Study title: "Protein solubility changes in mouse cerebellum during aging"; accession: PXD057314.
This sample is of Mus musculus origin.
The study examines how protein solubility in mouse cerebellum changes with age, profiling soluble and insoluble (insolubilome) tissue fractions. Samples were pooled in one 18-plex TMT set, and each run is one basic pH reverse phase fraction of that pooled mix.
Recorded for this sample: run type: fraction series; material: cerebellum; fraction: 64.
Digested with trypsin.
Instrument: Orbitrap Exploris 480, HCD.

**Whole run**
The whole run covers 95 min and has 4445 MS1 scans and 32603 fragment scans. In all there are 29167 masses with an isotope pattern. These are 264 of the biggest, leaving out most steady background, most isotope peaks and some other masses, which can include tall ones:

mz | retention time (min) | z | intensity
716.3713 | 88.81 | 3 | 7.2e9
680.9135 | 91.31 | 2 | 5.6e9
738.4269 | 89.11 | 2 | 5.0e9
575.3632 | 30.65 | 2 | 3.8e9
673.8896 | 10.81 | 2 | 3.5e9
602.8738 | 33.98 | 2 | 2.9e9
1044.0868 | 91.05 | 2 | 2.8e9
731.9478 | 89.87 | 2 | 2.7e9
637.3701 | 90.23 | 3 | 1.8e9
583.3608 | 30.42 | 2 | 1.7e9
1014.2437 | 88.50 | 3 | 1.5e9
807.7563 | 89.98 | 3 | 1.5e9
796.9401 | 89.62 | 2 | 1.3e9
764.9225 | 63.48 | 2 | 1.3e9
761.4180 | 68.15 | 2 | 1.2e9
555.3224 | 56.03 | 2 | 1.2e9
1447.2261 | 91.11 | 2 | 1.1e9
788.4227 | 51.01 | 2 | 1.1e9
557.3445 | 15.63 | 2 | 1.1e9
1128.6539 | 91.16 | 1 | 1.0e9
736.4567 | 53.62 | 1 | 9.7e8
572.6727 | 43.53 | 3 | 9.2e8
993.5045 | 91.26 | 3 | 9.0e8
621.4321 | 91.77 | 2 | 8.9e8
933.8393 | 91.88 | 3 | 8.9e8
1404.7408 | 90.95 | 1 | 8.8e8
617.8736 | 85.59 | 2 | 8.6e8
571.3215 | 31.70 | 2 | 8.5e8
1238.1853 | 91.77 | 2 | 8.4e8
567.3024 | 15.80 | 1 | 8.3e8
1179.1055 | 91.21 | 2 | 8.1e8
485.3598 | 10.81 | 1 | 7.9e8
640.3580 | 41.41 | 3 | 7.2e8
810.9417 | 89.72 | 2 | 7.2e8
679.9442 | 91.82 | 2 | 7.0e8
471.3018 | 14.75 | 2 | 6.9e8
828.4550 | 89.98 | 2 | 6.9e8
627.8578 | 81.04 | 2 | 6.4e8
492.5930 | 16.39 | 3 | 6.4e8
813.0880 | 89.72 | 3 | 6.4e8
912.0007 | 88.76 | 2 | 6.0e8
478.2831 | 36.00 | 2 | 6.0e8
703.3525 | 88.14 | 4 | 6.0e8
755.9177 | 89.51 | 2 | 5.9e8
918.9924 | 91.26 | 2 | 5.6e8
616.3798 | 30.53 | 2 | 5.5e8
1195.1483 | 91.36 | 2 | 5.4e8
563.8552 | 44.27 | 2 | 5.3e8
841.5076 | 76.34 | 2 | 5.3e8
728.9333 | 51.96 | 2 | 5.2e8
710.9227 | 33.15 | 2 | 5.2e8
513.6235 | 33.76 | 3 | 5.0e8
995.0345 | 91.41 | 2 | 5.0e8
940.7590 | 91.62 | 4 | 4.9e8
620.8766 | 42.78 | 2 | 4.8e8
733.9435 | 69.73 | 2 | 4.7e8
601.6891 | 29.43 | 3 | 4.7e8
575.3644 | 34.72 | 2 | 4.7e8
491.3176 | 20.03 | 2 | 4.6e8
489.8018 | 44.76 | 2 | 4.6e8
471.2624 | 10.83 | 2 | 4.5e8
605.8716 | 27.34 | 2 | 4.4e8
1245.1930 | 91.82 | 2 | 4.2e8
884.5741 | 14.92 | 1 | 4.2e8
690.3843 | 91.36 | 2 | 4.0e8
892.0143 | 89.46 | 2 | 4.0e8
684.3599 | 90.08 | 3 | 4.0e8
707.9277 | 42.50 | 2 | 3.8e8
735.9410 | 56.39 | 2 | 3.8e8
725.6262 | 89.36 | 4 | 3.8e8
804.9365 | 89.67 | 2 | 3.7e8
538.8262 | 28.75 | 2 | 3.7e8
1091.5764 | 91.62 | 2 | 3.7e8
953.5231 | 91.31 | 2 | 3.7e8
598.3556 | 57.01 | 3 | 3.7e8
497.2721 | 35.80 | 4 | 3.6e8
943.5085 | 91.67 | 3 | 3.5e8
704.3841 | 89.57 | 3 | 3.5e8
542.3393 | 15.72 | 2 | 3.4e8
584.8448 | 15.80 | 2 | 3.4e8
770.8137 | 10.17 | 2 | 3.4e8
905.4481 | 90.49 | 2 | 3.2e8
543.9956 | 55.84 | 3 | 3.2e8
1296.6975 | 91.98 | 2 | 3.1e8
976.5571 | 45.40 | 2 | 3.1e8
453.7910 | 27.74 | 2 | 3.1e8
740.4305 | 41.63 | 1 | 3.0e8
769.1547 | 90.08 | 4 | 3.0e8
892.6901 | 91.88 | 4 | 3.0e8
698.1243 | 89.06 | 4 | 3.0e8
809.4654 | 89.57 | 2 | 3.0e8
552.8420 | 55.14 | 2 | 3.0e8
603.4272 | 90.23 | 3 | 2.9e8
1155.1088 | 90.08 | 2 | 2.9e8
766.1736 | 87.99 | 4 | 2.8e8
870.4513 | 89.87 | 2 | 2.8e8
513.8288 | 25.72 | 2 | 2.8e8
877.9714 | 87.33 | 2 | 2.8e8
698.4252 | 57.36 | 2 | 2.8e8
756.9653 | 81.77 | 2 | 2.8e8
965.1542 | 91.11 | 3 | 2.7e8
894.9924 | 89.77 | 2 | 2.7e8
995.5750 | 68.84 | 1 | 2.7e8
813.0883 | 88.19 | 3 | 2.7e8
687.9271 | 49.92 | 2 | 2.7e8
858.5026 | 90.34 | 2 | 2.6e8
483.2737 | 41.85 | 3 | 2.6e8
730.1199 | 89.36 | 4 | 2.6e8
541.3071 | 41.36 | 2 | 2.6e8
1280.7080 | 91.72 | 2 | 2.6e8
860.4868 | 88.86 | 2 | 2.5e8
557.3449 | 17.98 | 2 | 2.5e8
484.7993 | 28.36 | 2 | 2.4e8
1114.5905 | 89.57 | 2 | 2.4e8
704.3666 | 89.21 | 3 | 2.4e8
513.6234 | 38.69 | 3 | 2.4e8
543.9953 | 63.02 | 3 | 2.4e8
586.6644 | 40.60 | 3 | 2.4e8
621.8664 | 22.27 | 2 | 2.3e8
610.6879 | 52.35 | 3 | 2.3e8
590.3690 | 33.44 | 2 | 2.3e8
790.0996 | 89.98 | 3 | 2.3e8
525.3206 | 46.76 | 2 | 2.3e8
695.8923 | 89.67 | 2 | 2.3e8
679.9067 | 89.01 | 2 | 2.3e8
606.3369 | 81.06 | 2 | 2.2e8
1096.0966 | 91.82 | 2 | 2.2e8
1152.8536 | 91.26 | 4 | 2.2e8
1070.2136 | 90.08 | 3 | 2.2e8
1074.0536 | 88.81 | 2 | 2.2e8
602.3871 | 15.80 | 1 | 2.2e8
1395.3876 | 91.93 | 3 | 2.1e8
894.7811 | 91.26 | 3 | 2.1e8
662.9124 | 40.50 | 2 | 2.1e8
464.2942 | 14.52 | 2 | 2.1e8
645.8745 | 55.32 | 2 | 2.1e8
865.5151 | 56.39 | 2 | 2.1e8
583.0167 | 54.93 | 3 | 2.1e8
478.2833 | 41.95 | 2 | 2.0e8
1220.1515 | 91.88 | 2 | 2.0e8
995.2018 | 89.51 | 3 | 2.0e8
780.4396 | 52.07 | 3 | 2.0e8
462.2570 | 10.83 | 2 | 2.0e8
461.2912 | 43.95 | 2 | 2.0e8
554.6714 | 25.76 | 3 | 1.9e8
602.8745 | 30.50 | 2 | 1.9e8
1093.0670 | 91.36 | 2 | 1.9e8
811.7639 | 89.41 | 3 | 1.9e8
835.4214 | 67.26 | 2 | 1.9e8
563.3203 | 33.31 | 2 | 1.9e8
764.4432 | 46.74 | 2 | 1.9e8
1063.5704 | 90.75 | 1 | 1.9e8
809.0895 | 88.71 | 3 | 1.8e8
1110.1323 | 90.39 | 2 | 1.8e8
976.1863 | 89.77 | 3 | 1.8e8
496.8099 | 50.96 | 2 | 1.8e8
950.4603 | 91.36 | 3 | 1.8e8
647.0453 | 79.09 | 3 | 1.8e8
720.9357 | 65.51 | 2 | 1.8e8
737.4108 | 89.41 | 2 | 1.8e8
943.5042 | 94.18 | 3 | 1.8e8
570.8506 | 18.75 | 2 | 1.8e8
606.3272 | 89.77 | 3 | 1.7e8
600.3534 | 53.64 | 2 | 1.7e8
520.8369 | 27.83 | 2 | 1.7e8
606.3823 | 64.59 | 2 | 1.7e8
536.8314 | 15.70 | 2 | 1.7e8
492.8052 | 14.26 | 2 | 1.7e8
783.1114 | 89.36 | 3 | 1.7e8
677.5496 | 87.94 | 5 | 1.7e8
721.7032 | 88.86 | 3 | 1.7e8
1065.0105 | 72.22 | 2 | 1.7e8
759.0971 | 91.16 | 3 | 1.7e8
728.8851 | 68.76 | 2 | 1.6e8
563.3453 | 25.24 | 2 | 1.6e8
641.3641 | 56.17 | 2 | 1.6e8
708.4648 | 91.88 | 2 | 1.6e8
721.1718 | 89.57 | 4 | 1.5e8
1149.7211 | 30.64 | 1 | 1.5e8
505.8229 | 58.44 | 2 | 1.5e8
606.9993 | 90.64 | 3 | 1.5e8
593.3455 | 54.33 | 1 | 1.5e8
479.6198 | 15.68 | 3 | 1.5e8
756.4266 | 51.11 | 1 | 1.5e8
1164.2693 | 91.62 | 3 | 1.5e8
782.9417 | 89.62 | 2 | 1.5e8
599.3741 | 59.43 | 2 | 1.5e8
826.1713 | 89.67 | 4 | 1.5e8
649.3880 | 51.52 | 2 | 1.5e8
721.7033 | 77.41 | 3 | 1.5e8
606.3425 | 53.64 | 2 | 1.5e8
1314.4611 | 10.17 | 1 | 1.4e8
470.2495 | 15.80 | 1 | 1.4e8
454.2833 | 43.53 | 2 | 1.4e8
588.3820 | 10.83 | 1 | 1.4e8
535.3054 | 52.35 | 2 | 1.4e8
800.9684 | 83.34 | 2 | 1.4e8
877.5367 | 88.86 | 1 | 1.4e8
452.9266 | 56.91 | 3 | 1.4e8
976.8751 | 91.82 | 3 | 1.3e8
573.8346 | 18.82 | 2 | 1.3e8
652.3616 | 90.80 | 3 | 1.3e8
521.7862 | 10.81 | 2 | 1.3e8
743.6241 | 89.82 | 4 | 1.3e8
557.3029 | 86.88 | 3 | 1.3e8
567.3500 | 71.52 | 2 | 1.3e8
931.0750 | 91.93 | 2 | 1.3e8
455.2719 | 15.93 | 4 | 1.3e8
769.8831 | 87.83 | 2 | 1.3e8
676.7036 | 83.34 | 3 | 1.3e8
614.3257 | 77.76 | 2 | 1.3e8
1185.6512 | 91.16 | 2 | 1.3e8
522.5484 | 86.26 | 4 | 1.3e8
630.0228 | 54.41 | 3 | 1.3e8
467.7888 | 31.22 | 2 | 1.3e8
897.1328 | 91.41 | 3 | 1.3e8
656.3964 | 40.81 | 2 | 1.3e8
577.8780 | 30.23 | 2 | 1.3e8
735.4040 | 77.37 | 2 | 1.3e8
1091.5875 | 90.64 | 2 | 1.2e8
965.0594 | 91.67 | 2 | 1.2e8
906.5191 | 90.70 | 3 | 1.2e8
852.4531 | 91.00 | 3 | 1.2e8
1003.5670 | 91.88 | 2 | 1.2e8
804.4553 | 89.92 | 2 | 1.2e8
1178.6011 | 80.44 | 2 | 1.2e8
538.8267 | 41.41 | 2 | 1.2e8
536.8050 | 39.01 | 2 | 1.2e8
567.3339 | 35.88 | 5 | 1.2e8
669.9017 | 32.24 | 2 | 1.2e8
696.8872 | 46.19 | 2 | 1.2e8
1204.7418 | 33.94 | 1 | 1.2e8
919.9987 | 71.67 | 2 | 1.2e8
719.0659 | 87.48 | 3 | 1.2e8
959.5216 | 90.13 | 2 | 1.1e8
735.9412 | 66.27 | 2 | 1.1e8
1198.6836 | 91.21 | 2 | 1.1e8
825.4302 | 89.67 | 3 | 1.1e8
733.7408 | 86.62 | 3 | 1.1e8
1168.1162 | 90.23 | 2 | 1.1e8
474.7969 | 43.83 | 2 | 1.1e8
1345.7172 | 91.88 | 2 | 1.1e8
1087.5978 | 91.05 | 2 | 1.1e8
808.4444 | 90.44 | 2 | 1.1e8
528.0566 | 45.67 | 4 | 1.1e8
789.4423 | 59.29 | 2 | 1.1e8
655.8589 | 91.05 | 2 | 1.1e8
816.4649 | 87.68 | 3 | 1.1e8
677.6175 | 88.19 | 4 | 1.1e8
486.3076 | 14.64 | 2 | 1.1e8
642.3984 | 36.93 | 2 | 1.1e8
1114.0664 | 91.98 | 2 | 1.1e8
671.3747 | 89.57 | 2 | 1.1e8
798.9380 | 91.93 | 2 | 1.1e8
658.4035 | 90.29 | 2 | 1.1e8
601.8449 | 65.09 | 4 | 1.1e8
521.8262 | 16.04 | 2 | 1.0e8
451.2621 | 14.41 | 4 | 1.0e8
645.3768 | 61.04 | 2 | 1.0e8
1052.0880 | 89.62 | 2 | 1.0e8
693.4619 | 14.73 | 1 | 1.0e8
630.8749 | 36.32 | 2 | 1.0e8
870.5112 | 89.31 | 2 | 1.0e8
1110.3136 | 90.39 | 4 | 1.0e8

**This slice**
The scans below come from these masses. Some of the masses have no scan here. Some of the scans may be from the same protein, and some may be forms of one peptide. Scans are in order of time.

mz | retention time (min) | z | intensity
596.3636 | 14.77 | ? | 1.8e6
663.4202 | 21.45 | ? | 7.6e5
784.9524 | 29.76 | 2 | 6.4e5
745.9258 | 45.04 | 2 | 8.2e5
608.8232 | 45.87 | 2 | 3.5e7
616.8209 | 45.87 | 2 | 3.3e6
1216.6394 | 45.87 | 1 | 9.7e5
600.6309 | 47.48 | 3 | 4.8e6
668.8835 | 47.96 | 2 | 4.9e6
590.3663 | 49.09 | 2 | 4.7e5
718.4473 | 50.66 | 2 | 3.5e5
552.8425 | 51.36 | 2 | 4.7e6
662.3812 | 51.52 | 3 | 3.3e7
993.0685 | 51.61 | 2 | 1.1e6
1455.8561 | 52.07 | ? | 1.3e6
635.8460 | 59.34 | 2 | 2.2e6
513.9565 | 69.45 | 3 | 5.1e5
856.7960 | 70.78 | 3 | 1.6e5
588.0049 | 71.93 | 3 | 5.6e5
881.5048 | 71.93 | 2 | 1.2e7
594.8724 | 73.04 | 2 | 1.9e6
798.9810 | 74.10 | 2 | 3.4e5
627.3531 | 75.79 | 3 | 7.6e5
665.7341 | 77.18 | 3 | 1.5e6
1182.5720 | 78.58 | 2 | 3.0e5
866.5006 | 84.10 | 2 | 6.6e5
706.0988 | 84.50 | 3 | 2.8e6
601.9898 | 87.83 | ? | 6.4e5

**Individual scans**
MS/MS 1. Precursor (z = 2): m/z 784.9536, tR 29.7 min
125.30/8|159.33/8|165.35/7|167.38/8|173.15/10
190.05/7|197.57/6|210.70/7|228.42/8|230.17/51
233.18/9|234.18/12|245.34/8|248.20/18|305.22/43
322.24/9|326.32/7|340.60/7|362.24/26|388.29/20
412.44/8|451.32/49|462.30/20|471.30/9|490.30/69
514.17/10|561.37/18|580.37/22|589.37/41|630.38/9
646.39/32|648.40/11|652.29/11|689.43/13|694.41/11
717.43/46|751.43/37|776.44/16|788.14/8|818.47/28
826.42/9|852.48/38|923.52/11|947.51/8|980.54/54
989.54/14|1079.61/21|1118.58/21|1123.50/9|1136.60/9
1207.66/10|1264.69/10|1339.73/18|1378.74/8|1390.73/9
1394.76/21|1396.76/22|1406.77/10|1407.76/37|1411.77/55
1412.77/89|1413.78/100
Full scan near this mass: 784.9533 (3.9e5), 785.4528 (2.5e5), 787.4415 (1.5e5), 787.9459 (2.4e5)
Peptide: (+304.21)-GQVGATGNEK(+304.21)
Est. probability: 0.99
Fragment assignments:
- y(1), 451.32
- y(2), 580.37
- y(3), 694.41
- y(4), 751.43
- y(5), 852.48
- y(6), 923.52
- y(7), 980.54
- y(8), 1079.61
- y(9), 1207.66
- b(1), 362.24
- b(2), 490.30
- b(3), 589.37
- b(4), 646.39
- b(5), 717.43
- b(6), 818.47
- b(8), 989.54
- b(9), 1118.58
- a(2), 462.30
- a(3), 561.37
- a(5), 689.43
- prec-NH3 2+, 776.44
- intact tag, 305.22

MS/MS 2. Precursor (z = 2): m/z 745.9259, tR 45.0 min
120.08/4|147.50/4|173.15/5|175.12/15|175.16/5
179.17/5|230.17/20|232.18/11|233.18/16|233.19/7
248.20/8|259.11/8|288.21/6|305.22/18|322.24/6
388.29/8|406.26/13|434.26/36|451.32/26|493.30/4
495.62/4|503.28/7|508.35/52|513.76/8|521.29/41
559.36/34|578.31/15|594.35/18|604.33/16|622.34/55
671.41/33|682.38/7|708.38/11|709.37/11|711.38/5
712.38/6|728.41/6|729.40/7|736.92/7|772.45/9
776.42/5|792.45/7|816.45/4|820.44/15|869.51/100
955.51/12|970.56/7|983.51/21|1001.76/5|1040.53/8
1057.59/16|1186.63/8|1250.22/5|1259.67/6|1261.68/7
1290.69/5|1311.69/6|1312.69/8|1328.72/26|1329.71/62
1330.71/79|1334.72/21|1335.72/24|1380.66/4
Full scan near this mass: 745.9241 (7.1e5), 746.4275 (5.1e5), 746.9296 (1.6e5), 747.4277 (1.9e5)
Peptide: (+304.21)-ESTPTYGK(+304.21)
Est. probability: 0.99
Fragment assignments:
- y(1), 451.32
- y(2), 508.35
- y(3), 671.41
- y(4), 772.45
- y(5), 869.51
- y(6), 970.56
- y(7), 1057.59
- b(1), 434.26
- b(2), 521.29
- b(3), 622.34
- b(5), 820.44
- b(6), 983.51
- b(7), 1040.53
- b(2)-H2O, 503.28
- b(3)-H2O, 604.33
- a(1), 406.26
- a(2), 493.30
- a(3), 594.35
- a(5), 792.45
- a(6), 955.51
- prec-H2O 2+, 736.92
- intact tag, 305.22

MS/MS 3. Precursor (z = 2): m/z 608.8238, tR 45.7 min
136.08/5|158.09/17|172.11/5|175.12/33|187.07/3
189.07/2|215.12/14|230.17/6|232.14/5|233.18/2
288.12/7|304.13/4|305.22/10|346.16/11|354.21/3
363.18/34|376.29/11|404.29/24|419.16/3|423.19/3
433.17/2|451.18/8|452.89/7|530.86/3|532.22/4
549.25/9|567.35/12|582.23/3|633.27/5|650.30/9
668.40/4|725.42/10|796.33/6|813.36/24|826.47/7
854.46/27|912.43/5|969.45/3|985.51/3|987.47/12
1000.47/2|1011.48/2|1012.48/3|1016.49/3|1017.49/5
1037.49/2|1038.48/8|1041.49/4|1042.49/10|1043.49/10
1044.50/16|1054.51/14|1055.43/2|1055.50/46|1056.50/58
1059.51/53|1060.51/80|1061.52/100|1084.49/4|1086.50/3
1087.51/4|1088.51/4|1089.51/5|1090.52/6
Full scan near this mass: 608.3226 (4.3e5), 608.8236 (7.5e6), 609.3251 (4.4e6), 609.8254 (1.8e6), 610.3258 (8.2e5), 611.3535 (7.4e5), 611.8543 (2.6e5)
Peptide: (+304.21)-VYTGEMGR
Est. probability: 0.99
Fragment assignments:
- y(1), 175.12
- y(2), 232.14
- y(3), 363.18
- y(5), 549.25
- y(6), 650.30
- y(7), 813.36
- b(1), 404.29
- b(2), 567.35
- b(3), 668.40
- b(4), 725.42
- b(5), 854.46
- b(6), 985.51
- y(1)-NH3, 158.09
- y(2)-NH3, 215.12
- y(3)-NH3, 346.16
- y(5)-NH3, 532.22
- y(6)-NH3, 633.27
- y(7)-NH3, 796.33
- a(1), 376.29
- a(5), 826.47
- int TGE, 288.12
- int TGEM, 419.16
- int YTGE, 451.18
- imm. Y, 136.08
- intact tag, 305.22

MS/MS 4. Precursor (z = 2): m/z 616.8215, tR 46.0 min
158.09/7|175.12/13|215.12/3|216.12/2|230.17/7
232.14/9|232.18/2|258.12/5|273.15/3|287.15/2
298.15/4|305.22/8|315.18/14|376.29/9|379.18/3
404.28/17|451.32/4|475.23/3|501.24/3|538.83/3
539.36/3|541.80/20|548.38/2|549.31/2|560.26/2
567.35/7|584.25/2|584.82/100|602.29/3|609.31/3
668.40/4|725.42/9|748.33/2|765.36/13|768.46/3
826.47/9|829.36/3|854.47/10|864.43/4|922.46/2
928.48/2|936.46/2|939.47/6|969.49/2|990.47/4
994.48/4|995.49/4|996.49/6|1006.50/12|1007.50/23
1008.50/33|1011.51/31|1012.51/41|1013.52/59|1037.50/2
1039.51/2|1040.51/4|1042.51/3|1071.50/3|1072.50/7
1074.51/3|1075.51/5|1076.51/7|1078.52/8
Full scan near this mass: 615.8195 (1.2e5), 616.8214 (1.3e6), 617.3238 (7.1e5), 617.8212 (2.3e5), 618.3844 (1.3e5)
Against scan 3, this peptide measures about 16.00 Da heavier. The peaks in common include scan 3's b(1), b(2), b(3), b(4), b(5), y(1) and y(2). Moved by the same mass: that scan's y(3) to 379.18, y(7) to 829.36.
Peptide: (+304.21)-VYTGEM(+15.99)GR
Est. probability: 0.99
Fragment assignments:
- y(1), 175.12
- y(2), 232.14
- y(3), 379.18
- y(7), 829.36
- b(1), 404.28
- b(2), 567.35
- b(3), 668.40
- b(4), 725.42
- b(5), 854.47
- y(1)-NH3, 158.09
- y(2)-NH3, 215.12
- y(3)-CH4SO, 315.18
- y(5)-CH4SO, 501.24
- y(6)-CH4SO, 602.29
- y(7)-CH4SO, 765.36
- b(7)-H2O, 1040.51
- a(1), 376.29
- a(2), 539.36
- a(5), 826.47
- prec-CH4SO 2+, 584.82
- intact tag, 305.22

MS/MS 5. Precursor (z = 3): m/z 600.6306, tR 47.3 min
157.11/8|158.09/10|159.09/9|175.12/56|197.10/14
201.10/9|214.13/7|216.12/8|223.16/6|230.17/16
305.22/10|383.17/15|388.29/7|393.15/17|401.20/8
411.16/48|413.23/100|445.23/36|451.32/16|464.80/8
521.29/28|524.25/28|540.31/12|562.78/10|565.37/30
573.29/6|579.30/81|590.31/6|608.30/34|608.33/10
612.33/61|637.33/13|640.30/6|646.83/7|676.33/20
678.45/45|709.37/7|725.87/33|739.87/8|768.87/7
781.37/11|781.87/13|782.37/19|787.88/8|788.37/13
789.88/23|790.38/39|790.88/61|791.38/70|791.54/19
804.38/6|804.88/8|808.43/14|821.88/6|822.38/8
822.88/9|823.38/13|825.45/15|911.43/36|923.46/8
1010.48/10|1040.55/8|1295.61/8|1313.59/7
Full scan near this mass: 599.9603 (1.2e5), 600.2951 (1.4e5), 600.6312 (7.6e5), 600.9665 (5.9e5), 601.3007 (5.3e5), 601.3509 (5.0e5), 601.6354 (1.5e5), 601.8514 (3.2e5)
Peptide: (+304.21)-TDSTSDGRPAWM(+15.99)R
Est. probability: 0.99
Fragment assignments:
- y(1), 175.12
- y(5), 676.33
- y(7) 2+, 445.23
- y(11) 2+, 640.30
- b(2), 521.29
- b(3), 608.33
- b(4), 709.37
- b(6), 911.43
- b(8) 2+, 562.78
- b(10) 2+, 646.83
- b(11) 2+, 739.87
- y(1)-H2O, 157.11
- y(1)-NH3, 158.09
- y(5)-CH4SO, 612.33
- y(7)-CH4SO, 825.45
- y(7)-CH4SO 2+, 413.23
- y(11)-CH4SO 2+, 608.30
- b(3)-H2O, 590.31
- b(12)-H2O 2+, 804.38
- b(12)-NH3 2+, 804.88
- prec-CH4SO 3+, 579.30
- imm. W, 159.09
- intact tag, 305.22

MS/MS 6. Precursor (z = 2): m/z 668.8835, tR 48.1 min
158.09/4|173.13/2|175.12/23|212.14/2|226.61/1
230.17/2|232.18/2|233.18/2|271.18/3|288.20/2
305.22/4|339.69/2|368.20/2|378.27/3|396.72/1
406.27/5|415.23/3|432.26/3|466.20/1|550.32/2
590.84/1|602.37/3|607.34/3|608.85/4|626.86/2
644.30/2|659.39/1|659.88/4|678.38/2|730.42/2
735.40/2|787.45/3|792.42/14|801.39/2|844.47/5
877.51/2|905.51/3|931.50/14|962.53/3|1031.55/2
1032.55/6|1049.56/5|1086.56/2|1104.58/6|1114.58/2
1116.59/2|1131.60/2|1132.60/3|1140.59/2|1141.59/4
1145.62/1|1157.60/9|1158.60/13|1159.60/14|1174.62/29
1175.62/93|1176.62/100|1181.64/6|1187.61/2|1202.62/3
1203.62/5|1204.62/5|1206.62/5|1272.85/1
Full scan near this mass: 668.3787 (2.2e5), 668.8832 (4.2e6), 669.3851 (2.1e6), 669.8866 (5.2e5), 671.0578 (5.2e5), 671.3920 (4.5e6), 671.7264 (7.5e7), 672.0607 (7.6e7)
Peptide: (+304.21)-TSGGAGGLGSLR
Est. probability: 0.99
Fragment assignments:
- y(1), 175.12
- y(2), 288.20
- y(4), 432.26
- y(6), 602.37
- y(7), 659.39
- y(8), 730.42
- y(9), 787.45
- y(10), 844.47
- y(11), 931.50
- b(1), 406.27
- b(3), 550.32
- b(4), 607.34
- b(5), 678.38
- b(6), 735.40
- b(7), 792.42
- b(8), 905.51
- b(9), 962.53
- b(10), 1049.56
- y(1)-NH3, 158.09
- y(2)-NH3, 271.18
- y(4)-NH3, 415.23
- b(10)-H2O, 1031.55
- a(1), 378.27
- a(8), 877.51
- prec-H2O 2+, 659.88
- intact tag, 305.22

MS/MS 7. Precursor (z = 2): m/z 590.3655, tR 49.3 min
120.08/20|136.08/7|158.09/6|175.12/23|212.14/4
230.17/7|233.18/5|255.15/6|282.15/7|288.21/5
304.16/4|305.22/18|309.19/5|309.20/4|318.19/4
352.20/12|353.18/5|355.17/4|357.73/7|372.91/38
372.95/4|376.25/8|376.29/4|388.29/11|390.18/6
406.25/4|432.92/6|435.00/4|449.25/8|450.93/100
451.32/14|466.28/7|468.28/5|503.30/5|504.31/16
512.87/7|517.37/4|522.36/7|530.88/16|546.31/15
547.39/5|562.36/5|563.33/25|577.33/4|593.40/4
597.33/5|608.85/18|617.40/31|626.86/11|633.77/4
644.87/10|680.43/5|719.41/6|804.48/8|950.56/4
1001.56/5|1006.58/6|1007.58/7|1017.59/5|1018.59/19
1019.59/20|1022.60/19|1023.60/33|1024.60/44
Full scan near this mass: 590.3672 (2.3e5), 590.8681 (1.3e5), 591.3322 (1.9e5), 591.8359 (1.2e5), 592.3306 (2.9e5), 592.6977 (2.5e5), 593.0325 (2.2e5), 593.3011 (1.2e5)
Peptide: (+304.21)-AGALPPPPR
Est. probability: 0.99
Fragment assignments:
- y(1), 175.12
- y(4), 466.28
- y(5), 563.33
- y(8), 804.48
- b(1), 376.25
- b(3), 504.31
- b(4), 617.40
- y(1)-NH3, 158.09
- y(2)-NH3, 255.15
- y(3)-NH3, 352.20
- y(4)-NH3, 449.25
- y(5)-NH3, 546.31
- intact tag, 305.22

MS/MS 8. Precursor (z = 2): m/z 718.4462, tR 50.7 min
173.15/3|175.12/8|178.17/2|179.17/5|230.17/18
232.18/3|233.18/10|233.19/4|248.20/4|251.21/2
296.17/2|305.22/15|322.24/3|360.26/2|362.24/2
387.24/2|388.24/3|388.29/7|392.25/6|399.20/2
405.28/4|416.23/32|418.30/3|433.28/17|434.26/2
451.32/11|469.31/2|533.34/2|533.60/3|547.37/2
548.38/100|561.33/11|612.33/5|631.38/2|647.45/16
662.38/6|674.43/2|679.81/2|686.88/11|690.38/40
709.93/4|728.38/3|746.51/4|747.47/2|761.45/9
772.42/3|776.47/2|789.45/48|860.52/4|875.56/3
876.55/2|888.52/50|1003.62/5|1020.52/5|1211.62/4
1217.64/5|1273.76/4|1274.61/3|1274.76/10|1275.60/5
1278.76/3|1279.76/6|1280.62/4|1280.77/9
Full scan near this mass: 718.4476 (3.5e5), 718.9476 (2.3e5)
Peptide: (+304.21)-QQEVVPK(+304.21)
Est. probability: 0.99
Fragment assignments:
- y(1), 451.32
- y(2), 548.38
- y(3), 647.45
- y(4), 746.51
- y(5), 875.56
- y(6), 1003.62
- b(1), 433.28
- b(2), 561.33
- b(3), 690.38
- b(4), 789.45
- b(5), 888.52
- b(4)-NH3, 772.42
- a(1), 405.28
- a(2), 533.34
- a(3), 662.38
- a(4), 761.45
- a(5), 860.52
- prec-NH3 2+, 709.93
- intact tag, 305.22

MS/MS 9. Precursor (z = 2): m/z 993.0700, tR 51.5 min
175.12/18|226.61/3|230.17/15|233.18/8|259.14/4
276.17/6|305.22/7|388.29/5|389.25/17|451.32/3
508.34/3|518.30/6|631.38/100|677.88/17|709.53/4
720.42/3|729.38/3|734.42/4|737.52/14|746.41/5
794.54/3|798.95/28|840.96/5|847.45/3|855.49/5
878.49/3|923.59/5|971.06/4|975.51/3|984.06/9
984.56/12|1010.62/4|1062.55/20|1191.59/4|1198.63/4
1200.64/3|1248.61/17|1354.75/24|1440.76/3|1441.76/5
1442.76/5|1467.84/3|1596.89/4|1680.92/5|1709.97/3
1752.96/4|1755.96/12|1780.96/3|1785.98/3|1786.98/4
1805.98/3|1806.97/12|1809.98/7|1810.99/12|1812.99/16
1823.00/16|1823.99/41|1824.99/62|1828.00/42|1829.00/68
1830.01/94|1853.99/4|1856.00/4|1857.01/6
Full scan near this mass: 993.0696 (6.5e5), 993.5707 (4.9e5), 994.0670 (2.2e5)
Peptide: (+304.21)-K(+304.21)GESQTDIEITR
Est. probability: 0.99
Fragment assignments:
- y(1), 175.12
- y(2), 276.17
- y(3), 389.25
- y(4), 518.30
- y(5), 631.38
- y(6), 746.41
- y(7), 847.45
- y(8), 975.51
- y(9), 1062.55
- y(10), 1191.59
- y(11), 1248.61
- b(1), 737.52
- b(2), 794.54
- b(3), 923.59
- b(4), 1010.62
- b(7), 1354.75
- b(7) 2+, 677.88
- b(8), 1467.84
- b(8) 2+, 734.42
- b(9), 1596.89
- b(9) 2+, 798.95
- b(10), 1709.97
- b(10) 2+, 855.49
- y(2)-NH3, 259.14
- y(6)-NH3, 729.38
- a(1), 709.53
- prec-H2O 2+, 984.06
- prec-NH3 2+, 984.56
- intact tag, 305.22

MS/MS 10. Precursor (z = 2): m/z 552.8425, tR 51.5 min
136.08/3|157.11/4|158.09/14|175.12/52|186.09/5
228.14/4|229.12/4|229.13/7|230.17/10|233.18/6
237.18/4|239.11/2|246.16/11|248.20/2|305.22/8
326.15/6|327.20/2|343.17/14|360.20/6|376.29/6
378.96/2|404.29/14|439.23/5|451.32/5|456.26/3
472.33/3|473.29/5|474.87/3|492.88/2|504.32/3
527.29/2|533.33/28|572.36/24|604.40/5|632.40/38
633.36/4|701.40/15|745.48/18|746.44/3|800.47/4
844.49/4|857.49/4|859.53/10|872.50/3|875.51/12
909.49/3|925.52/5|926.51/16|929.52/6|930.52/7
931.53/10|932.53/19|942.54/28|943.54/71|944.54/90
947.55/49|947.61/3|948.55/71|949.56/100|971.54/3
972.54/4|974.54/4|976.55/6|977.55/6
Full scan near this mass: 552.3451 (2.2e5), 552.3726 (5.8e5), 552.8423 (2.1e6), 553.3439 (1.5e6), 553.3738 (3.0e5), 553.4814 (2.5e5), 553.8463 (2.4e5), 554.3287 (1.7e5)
Peptide: (+304.21)-VEVINAR
Est. probability: 0.99
Fragment assignments:
- y(1), 175.12
- y(2), 246.16
- y(3), 360.20
- y(4), 473.29
- y(5), 572.36
- y(6), 701.40
- b(1), 404.29
- b(2), 533.33
- b(3), 632.40
- b(4), 745.48
- b(5), 859.53
- y(1)-H2O, 157.11
- y(1)-NH3, 158.09
- y(2)-NH3, 229.13
- y(3)-NH3, 343.17
- y(4)-NH3, 456.26
- a(1), 376.29
- a(3), 604.40
- int VIN, 327.20
- intact tag, 305.22

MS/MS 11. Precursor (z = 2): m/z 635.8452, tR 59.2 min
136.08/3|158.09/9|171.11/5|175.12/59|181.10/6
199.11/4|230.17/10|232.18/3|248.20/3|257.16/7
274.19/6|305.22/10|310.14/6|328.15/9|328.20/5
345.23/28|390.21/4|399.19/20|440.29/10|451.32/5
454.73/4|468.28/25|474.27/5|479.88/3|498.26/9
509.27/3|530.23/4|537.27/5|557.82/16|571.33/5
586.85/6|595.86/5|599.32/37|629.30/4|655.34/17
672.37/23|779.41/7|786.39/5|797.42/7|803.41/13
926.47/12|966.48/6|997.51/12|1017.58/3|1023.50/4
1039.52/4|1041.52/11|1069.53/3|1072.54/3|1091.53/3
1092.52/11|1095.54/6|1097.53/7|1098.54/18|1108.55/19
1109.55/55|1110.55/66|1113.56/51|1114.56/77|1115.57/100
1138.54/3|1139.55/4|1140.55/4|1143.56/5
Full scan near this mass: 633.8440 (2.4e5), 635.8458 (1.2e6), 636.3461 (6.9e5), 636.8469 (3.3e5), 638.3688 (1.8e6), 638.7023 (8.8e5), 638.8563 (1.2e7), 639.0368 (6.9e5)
Peptide: (+304.21)-YMPTEAVR
Est. probability: 0.99
Fragment assignments:
- y(1), 175.12
- y(2), 274.19
- y(3), 345.23
- y(4), 474.27
- y(6), 672.37
- y(7), 803.41
- b(1), 468.28
- b(2), 599.32
- b(4), 797.42
- b(5), 926.47
- b(6), 997.51
- y(1)-NH3, 158.09
- y(2)-NH3, 257.16
- y(3)-NH3, 328.20
- y(6)-NH3, 655.34
- y(7)-NH3, 786.39
- b(4)-H2O, 779.41
- a(1), 440.29
- a(2), 571.33
- int PTE-H2O, 310.14
- int PTE, 328.15
- int PTEA, 399.19
- int PTEAV, 498.26
- imm. Y, 136.08
- intact tag, 305.22

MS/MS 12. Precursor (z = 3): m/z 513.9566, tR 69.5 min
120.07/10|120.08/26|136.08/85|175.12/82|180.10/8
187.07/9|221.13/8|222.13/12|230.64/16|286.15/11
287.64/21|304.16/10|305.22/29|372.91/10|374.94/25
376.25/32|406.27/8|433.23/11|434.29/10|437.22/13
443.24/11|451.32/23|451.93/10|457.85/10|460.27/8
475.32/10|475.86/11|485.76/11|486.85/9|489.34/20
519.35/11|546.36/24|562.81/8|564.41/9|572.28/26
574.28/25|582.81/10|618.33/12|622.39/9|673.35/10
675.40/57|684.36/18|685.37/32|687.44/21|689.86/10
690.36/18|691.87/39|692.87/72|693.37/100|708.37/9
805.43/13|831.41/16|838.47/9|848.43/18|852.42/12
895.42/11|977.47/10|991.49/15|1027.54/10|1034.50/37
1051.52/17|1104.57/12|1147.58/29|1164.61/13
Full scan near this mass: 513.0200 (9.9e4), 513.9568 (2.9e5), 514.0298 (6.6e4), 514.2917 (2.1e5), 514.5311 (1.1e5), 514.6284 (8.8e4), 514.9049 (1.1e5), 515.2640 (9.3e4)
Peptide: (+304.21)-ALGEYLERER
Est. probability: 0.99
Fragment assignments:
- y(1), 175.12
- y(2), 304.16
- y(3), 460.27
- y(3) 2+, 230.64
- y(6) 2+, 433.23
- y(8), 1051.52
- y(9), 1164.61
- y(9) 2+, 582.81
- b(1), 376.25
- b(2), 489.34
- b(3), 546.36
- b(4), 675.40
- b(5), 838.47
- y(2)-H2O, 286.15
- y(3)-NH3, 443.24
- y(4)-NH3, 572.28
- y(5)-NH3, 685.37
- y(6)-NH3, 848.43
- y(7)-NH3, 977.47
- y(8)-NH3, 1034.50
- y(9)-NH3, 1147.58
- int GE, 187.07
- imm. Y, 136.08
- intact tag, 305.22

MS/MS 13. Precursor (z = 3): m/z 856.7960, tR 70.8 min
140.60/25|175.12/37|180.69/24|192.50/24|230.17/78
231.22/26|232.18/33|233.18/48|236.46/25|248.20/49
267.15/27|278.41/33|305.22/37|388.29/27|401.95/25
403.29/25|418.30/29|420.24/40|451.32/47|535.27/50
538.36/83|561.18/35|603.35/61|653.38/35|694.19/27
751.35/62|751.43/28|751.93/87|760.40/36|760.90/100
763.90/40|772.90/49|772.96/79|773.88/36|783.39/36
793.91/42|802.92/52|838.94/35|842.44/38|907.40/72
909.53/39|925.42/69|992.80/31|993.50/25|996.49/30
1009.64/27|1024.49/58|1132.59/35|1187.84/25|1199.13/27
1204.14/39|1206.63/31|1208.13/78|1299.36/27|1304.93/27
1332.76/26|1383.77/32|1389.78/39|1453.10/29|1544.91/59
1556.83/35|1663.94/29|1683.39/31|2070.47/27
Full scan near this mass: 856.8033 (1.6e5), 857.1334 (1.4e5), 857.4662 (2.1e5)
Peptide: (+304.21)-DDTDSSVPFSK(+304.21)QDSK(+304.21)
Est. probability: 0.95
Fragment assignments:
- y(1), 451.32
- y(2), 538.36
- y(3), 653.38
- y(8), 1544.91
- y(8) 2+, 772.96
- y(11) 2+, 909.53
- b(1), 420.24
- b(2), 535.27
- b(4), 751.35
- b(6), 925.42
- b(7), 1024.49
- b(6)-H2O, 907.40
- a(7), 996.49
- intact tag, 305.22

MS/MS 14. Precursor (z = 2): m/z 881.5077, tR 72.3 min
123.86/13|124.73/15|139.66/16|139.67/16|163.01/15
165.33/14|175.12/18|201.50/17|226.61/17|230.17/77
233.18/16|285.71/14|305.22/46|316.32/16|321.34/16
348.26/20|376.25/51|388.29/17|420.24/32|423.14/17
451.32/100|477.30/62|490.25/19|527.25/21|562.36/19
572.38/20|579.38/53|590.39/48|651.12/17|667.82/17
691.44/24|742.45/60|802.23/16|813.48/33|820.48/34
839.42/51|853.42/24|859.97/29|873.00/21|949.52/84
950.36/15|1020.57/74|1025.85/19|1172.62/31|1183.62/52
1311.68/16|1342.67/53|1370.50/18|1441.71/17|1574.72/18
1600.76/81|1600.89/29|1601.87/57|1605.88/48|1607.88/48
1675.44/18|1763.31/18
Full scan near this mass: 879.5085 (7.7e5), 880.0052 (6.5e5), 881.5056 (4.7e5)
Peptide: (+304.21)-ATITEEAYQK(+304.21)
Est. probability: 0.99
Fragment assignments:
- y(1), 451.32
- y(2), 579.38
- y(3), 742.45
- y(4), 813.48
- y(7), 1172.62
- b(1), 376.25
- b(2), 477.30
- b(3), 590.39
- b(4), 691.44
- b(5), 820.48
- b(6), 949.52
- b(7), 1020.57
- b(8), 1183.62
- b(9), 1311.68
- y(2)-NH3, 562.36
- b(3)-H2O, 572.38
- a(1), 348.26
- intact tag, 305.22

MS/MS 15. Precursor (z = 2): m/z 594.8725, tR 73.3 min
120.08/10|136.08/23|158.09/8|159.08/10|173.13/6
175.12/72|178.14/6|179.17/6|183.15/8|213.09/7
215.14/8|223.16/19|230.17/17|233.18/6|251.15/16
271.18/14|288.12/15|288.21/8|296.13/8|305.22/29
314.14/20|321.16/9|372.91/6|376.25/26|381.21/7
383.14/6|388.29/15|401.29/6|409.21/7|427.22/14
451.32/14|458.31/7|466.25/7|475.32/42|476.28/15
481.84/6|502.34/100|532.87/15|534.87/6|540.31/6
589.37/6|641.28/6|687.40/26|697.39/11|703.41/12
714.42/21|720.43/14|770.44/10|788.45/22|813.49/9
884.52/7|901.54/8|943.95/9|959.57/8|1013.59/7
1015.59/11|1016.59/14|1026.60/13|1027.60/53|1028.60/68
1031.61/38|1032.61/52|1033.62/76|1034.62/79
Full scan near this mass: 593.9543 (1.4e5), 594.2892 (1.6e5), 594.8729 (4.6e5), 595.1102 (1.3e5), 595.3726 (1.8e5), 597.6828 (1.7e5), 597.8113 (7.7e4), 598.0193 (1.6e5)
Peptide: (+304.21)-AVPDTIIR
Est. probability: 0.99
Fragment assignments:
- y(1), 175.12
- y(2), 288.21
- y(3), 401.29
- y(4), 502.34
- y(6), 714.42
- y(7), 813.49
- b(1), 376.25
- b(2), 475.32
- b(4), 687.40
- b(5), 788.45
- b(6), 901.54
- y(1)-NH3, 158.09
- y(2)-NH3, 271.18
- y(6)-NH3, 697.39
- b(5)-H2O, 770.44
- int PDT-H2O, 296.13
- int PDT, 314.14
- int PDTI, 427.22
- int PDTII, 540.31
- intact tag, 305.22

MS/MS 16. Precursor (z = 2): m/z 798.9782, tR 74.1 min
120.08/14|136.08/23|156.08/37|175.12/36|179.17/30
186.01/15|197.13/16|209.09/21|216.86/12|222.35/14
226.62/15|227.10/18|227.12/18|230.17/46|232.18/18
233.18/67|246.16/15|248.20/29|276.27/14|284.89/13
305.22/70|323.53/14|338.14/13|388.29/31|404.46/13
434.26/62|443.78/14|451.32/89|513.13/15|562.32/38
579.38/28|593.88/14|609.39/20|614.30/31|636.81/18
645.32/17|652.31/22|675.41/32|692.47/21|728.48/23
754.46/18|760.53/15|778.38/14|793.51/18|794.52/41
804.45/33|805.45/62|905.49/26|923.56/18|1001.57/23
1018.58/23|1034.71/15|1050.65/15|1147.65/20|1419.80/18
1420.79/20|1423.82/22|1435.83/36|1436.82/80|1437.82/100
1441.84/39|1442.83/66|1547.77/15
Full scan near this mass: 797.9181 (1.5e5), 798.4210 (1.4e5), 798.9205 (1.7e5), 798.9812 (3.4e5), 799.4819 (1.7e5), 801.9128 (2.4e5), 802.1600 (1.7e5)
Peptide: (+304.21)-EQLETLQK(+304.21)
Est. probability: 0.99
Fragment assignments:
- y(1), 451.32
- y(2), 579.38
- y(3), 692.47
- y(4), 793.51
- b(1), 434.26
- b(2), 562.32
- b(3), 675.41
- b(4), 804.45
- b(5), 905.49
- b(6), 1018.58
- intact tag, 305.22

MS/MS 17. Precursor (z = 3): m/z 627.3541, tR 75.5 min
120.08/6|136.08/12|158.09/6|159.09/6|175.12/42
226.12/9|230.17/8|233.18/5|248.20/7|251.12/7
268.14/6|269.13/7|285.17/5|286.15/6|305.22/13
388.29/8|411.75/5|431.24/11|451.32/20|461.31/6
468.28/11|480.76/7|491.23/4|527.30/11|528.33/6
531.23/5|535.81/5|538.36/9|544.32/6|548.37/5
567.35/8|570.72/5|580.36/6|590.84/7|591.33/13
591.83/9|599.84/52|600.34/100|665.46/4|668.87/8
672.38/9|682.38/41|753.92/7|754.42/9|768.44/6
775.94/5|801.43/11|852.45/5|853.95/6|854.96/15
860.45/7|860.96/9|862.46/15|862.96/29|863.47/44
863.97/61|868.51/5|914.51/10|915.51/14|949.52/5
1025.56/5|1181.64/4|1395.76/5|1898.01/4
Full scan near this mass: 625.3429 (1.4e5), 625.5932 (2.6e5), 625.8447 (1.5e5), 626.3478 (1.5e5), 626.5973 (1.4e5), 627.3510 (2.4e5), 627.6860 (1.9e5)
Peptide: (+304.21)-YVDQRLEQLGAQR
Est. probability: 0.99
Fragment assignments:
- y(1), 175.12
- y(4), 431.24
- y(5), 544.32
- y(6), 672.38
- y(7), 801.43
- y(8), 914.51
- y(9) 2+, 535.81
- y(10) 2+, 599.84
- b(1), 468.28
- b(2), 567.35
- b(3), 682.38
- b(8) 2+, 668.87
- b(10) 2+, 753.92
- y(1)-NH3, 158.09
- y(2)-H2O, 285.17
- y(2)-NH3, 286.15
- y(5)-NH3, 527.30
- y(10)-NH3, 1181.64
- y(10)-H2O 2+, 590.84
- y(12)-NH3, 1395.76
- b(5)-NH3, 949.52
- imm. Y, 136.08
- intact tag, 305.22
- b(10) 2+ isotope, 754.42

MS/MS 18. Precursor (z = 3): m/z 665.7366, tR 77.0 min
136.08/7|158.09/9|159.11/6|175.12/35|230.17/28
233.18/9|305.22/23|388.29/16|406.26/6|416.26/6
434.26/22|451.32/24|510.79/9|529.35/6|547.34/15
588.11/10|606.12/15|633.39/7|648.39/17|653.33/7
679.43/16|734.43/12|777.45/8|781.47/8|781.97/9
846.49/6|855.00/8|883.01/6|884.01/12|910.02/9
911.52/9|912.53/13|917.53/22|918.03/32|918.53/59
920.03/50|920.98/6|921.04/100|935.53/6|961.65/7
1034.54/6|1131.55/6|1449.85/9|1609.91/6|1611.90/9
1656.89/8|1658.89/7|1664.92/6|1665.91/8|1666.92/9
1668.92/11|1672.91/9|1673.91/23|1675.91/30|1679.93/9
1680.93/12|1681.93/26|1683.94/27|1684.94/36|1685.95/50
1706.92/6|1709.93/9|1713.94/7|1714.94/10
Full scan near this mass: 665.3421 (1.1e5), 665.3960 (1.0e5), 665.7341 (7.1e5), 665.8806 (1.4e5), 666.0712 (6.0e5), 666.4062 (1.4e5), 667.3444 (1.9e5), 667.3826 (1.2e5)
Peptide: (+304.21)-ELTQEEK(+304.21)LQLR
Est. probability: 0.90
Fragment assignments:
- y(1), 175.12
- y(3), 416.26
- y(4), 529.35
- y(5), 961.65
- y(10) 2+, 781.47
- b(1), 434.26
- b(2), 547.34
- b(3), 648.39
- b(6), 1034.54
- y(1)-NH3, 158.09
- a(1), 406.26
- intact tag, 305.22
- y(10) 2+ isotope, 781.97

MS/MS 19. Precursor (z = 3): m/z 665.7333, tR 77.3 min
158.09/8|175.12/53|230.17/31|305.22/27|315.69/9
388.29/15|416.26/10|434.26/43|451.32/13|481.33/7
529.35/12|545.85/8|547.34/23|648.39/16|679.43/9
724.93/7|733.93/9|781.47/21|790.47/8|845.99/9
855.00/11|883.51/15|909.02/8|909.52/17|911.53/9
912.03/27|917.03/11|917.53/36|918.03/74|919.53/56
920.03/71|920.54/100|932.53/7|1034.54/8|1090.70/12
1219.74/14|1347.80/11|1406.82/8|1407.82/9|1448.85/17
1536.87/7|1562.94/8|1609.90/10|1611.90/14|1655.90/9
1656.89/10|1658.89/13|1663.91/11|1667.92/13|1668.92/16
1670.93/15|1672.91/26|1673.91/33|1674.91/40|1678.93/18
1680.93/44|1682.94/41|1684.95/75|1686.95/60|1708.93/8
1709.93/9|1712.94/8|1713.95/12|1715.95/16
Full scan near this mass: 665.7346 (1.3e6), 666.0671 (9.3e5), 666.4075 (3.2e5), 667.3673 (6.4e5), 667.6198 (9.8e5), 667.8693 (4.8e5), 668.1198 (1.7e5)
The same precursor as scan 18 and at about the same time. Recurring here: that scan's b(1), b(2), b(3), b(6), y(1), y(3), y(4) and y(10) 2+.
Peptide: (+304.21)-ELTQEEK(+304.21)LQLR
Est. probability: 0.99
Fragment assignments:
- y(1), 175.12
- y(3), 416.26
- y(4), 529.35
- y(5) 2+, 481.33
- y(6), 1090.70
- y(6) 2+, 545.85
- y(7), 1219.74
- y(8), 1347.80
- y(9), 1448.85
- y(9) 2+, 724.93
- y(10) 2+, 781.47
- b(1), 434.26
- b(2), 547.34
- b(3), 648.39
- b(6), 1034.54
- b(7) 2+, 733.93
- b(8) 2+, 790.47
- y(1)-NH3, 158.09
- intact tag, 305.22

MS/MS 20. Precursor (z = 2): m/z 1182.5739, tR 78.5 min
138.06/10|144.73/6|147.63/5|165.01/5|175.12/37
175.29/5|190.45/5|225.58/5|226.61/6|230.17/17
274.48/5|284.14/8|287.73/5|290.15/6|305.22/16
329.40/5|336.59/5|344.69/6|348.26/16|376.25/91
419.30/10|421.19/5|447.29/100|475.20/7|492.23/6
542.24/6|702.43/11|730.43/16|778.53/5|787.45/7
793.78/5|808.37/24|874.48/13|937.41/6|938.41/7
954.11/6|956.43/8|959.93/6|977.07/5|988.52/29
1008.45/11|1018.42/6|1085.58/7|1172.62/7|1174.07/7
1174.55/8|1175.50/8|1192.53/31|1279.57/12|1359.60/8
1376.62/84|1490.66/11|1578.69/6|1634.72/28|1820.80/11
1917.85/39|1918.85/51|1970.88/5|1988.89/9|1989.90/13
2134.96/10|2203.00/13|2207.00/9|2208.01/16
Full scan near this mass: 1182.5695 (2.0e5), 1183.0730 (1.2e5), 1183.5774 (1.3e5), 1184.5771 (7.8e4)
Peptide: (+304.21)-AAPWGSNPSPSAESTQAMDR
Est. probability: 0.99
Fragment assignments:
- y(1), 175.12
- y(2), 290.15
- y(3), 421.19
- y(4), 492.23
- y(7), 808.37
- y(8), 937.41
- y(9), 1008.45
- y(11), 1192.53
- y(12), 1279.57
- y(13), 1376.62
- y(14), 1490.66
- y(16), 1634.72
- y(17), 1820.80
- y(18), 1917.85
- y(19), 1988.89
- b(1), 376.25
- b(2), 447.29
- b(4), 730.43
- b(5), 787.45
- b(6), 874.48
- b(7), 988.52
- b(8), 1085.58
- b(9), 1172.62
- y(4)-NH3, 475.20
- y(11)-NH3, 1175.50
- y(13)-NH3, 1359.60
- y(19)-H2O, 1970.88
- a(1), 348.26
- a(2), 419.30
- a(4), 702.43
- prec-NH3 2+, 1174.07
- int PW, 284.14
- int PWGSN, 542.24
- intact tag, 305.22
- y(8) isotope, 938.41
- y(18) isotope, 1918.85
- y(19) isotope, 1989.90

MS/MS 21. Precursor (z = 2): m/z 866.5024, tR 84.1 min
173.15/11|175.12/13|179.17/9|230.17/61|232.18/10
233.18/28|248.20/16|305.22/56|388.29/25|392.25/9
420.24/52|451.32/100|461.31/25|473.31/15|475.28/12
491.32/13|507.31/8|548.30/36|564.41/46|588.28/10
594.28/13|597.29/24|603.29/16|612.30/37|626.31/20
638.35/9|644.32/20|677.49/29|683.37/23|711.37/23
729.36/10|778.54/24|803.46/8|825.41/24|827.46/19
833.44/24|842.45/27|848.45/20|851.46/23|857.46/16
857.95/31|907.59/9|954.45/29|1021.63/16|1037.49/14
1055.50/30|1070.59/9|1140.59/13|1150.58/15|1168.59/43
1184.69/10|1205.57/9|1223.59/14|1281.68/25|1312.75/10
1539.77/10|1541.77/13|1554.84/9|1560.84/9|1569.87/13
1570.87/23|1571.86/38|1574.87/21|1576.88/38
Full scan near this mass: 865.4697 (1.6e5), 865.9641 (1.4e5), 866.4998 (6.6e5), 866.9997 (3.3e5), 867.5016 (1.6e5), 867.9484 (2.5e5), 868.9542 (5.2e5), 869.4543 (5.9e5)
Peptide: (+304.21)-DQYNETLLK(+304.21)
Est. probability: 0.99
Fragment assignments:
- y(1), 451.32
- y(2), 564.41
- y(3), 677.49
- y(4), 778.54
- y(5), 907.59
- y(6), 1021.63
- y(7), 1184.69
- y(8), 1312.75
- b(1), 420.24
- b(2), 548.30
- b(3), 711.37
- b(4), 825.41
- b(5), 954.45
- b(6), 1055.50
- b(7), 1168.59
- b(8), 1281.68
- b(6)-H2O, 1037.49
- b(7)-H2O, 1150.58
- a(1), 392.25
- a(3), 683.37
- a(7), 1140.59
- intact tag, 305.22

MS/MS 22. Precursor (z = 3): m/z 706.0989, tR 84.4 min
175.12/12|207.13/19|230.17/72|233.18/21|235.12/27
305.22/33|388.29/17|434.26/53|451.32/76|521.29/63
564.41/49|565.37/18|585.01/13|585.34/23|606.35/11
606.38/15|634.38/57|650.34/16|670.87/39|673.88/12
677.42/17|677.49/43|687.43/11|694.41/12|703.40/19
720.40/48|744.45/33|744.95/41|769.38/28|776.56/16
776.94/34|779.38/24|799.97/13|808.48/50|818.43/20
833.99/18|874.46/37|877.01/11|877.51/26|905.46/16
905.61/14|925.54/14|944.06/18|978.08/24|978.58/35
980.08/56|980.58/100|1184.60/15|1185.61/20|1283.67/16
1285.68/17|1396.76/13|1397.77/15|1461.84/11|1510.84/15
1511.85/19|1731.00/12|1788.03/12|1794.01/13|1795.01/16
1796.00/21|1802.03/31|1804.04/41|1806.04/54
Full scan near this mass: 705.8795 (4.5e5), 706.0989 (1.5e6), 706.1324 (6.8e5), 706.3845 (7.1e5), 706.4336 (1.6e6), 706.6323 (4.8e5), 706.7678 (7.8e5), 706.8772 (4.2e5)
Peptide: (+304.21)-ESEEK(+304.21)EVLLK(+304.21)
Est. probability: 0.99
Fragment assignments:
- y(1), 451.32
- y(2), 564.41
- y(3), 677.49
- y(4), 776.56
- y(5), 905.61
- b(1), 434.26
- b(2), 521.29
- b(3), 650.34
- b(4), 779.38
- b(5) 2+, 606.35
- b(6) 2+, 670.87
- b(7) 2+, 720.40
- b(8) 2+, 776.94
- intact tag, 305.22

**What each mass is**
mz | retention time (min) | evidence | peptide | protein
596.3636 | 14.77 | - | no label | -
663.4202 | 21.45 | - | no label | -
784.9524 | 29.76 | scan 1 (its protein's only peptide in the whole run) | (+304.21)-GQVGATGNEK(+304.21) | Mylk (rests on one peptide)
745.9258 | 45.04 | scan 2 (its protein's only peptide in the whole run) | (+304.21)-ESTPTYGK(+304.21) | Cnksr2 (rests on one peptide)
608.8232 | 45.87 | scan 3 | (+304.21)-VYTGEMGR | Por
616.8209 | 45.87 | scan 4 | (+304.21)-VYTGEM(+15.99)GR | Por
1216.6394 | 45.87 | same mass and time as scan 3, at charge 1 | (+304.21)-VYTGEMGR | Por
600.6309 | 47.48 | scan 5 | (+304.21)-TDSTSDGRPAWM(+15.99)R | Dync1h1
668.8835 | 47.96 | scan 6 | (+304.21)-TSGGAGGLGSLR | Des
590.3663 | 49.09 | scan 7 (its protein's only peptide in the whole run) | (+304.21)-AGALPPPPR | Kcnh2 (rests on one peptide)
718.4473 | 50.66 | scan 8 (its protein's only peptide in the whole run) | (+304.21)-QQEVVPK(+304.21) | Depdc7 (rests on one peptide)
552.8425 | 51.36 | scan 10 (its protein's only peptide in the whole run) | (+304.21)-VEVINAR | Ggt1 (rests on one peptide)
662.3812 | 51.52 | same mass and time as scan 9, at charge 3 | (+304.21)-K(+304.21)GESQTDIEITR | Cct3
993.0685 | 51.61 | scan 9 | (+304.21)-K(+304.21)GESQTDIEITR | Cct3
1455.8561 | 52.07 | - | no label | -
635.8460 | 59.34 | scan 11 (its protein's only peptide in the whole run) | (+304.21)-YMPTEAVR | Kcnc1 (rests on one peptide)
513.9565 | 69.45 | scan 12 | (+304.21)-ALGEYLERER | Dync1h1
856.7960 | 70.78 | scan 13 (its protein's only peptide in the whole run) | (+304.21)-DDTDSSVPFSK(+304.21)QDSK(+304.21) | Spred1 (rests on one peptide)
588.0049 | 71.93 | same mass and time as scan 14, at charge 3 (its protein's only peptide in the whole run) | (+304.21)-ATITEEAYQK(+304.21) | Pde4d (rests on one peptide)
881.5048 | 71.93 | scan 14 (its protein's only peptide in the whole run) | (+304.21)-ATITEEAYQK(+304.21) | Pde4d (rests on one peptide)
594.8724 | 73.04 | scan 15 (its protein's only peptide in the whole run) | (+304.21)-AVPDTIIR | Lrp11 (rests on one peptide)
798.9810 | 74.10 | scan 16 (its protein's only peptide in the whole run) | (+304.21)-EQLETLQK(+304.21) | Ncaph2 (rests on one peptide)
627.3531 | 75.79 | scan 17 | (+304.21)-YVDQRLEQLGAQR | Por
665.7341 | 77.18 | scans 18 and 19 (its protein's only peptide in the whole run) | (+304.21)-ELTQEEK(+304.21)LQLR | Eif2b4 (rests on one peptide)
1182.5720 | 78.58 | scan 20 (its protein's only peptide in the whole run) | (+304.21)-AAPWGSNPSPSAESTQAMDR | Dock7 (rests on one peptide)
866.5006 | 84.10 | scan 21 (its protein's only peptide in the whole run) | (+304.21)-DQYNETLLK(+304.21) | Exoc6 (rests on one peptide)
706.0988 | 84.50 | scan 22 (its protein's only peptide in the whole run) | (+304.21)-ESEEK(+304.21)EVLLK(+304.21) | Ppp4r3a (rests on one peptide)
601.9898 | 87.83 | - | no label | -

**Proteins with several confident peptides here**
- Scans 3, 4 and 17: 2 peptides of NADPH--cytochrome P450 reductase (Por, P37040). These scans cover residues 187-199 and 258-265 of its 678 residues.
- Scans 5 and 12: 2 peptides of Cytoplasmic dynein 1 heavy chain 1 (Dync1h1, Q9JHU4). These scans cover residues 1612-1621 and 4364-4376 of its 4644 residues.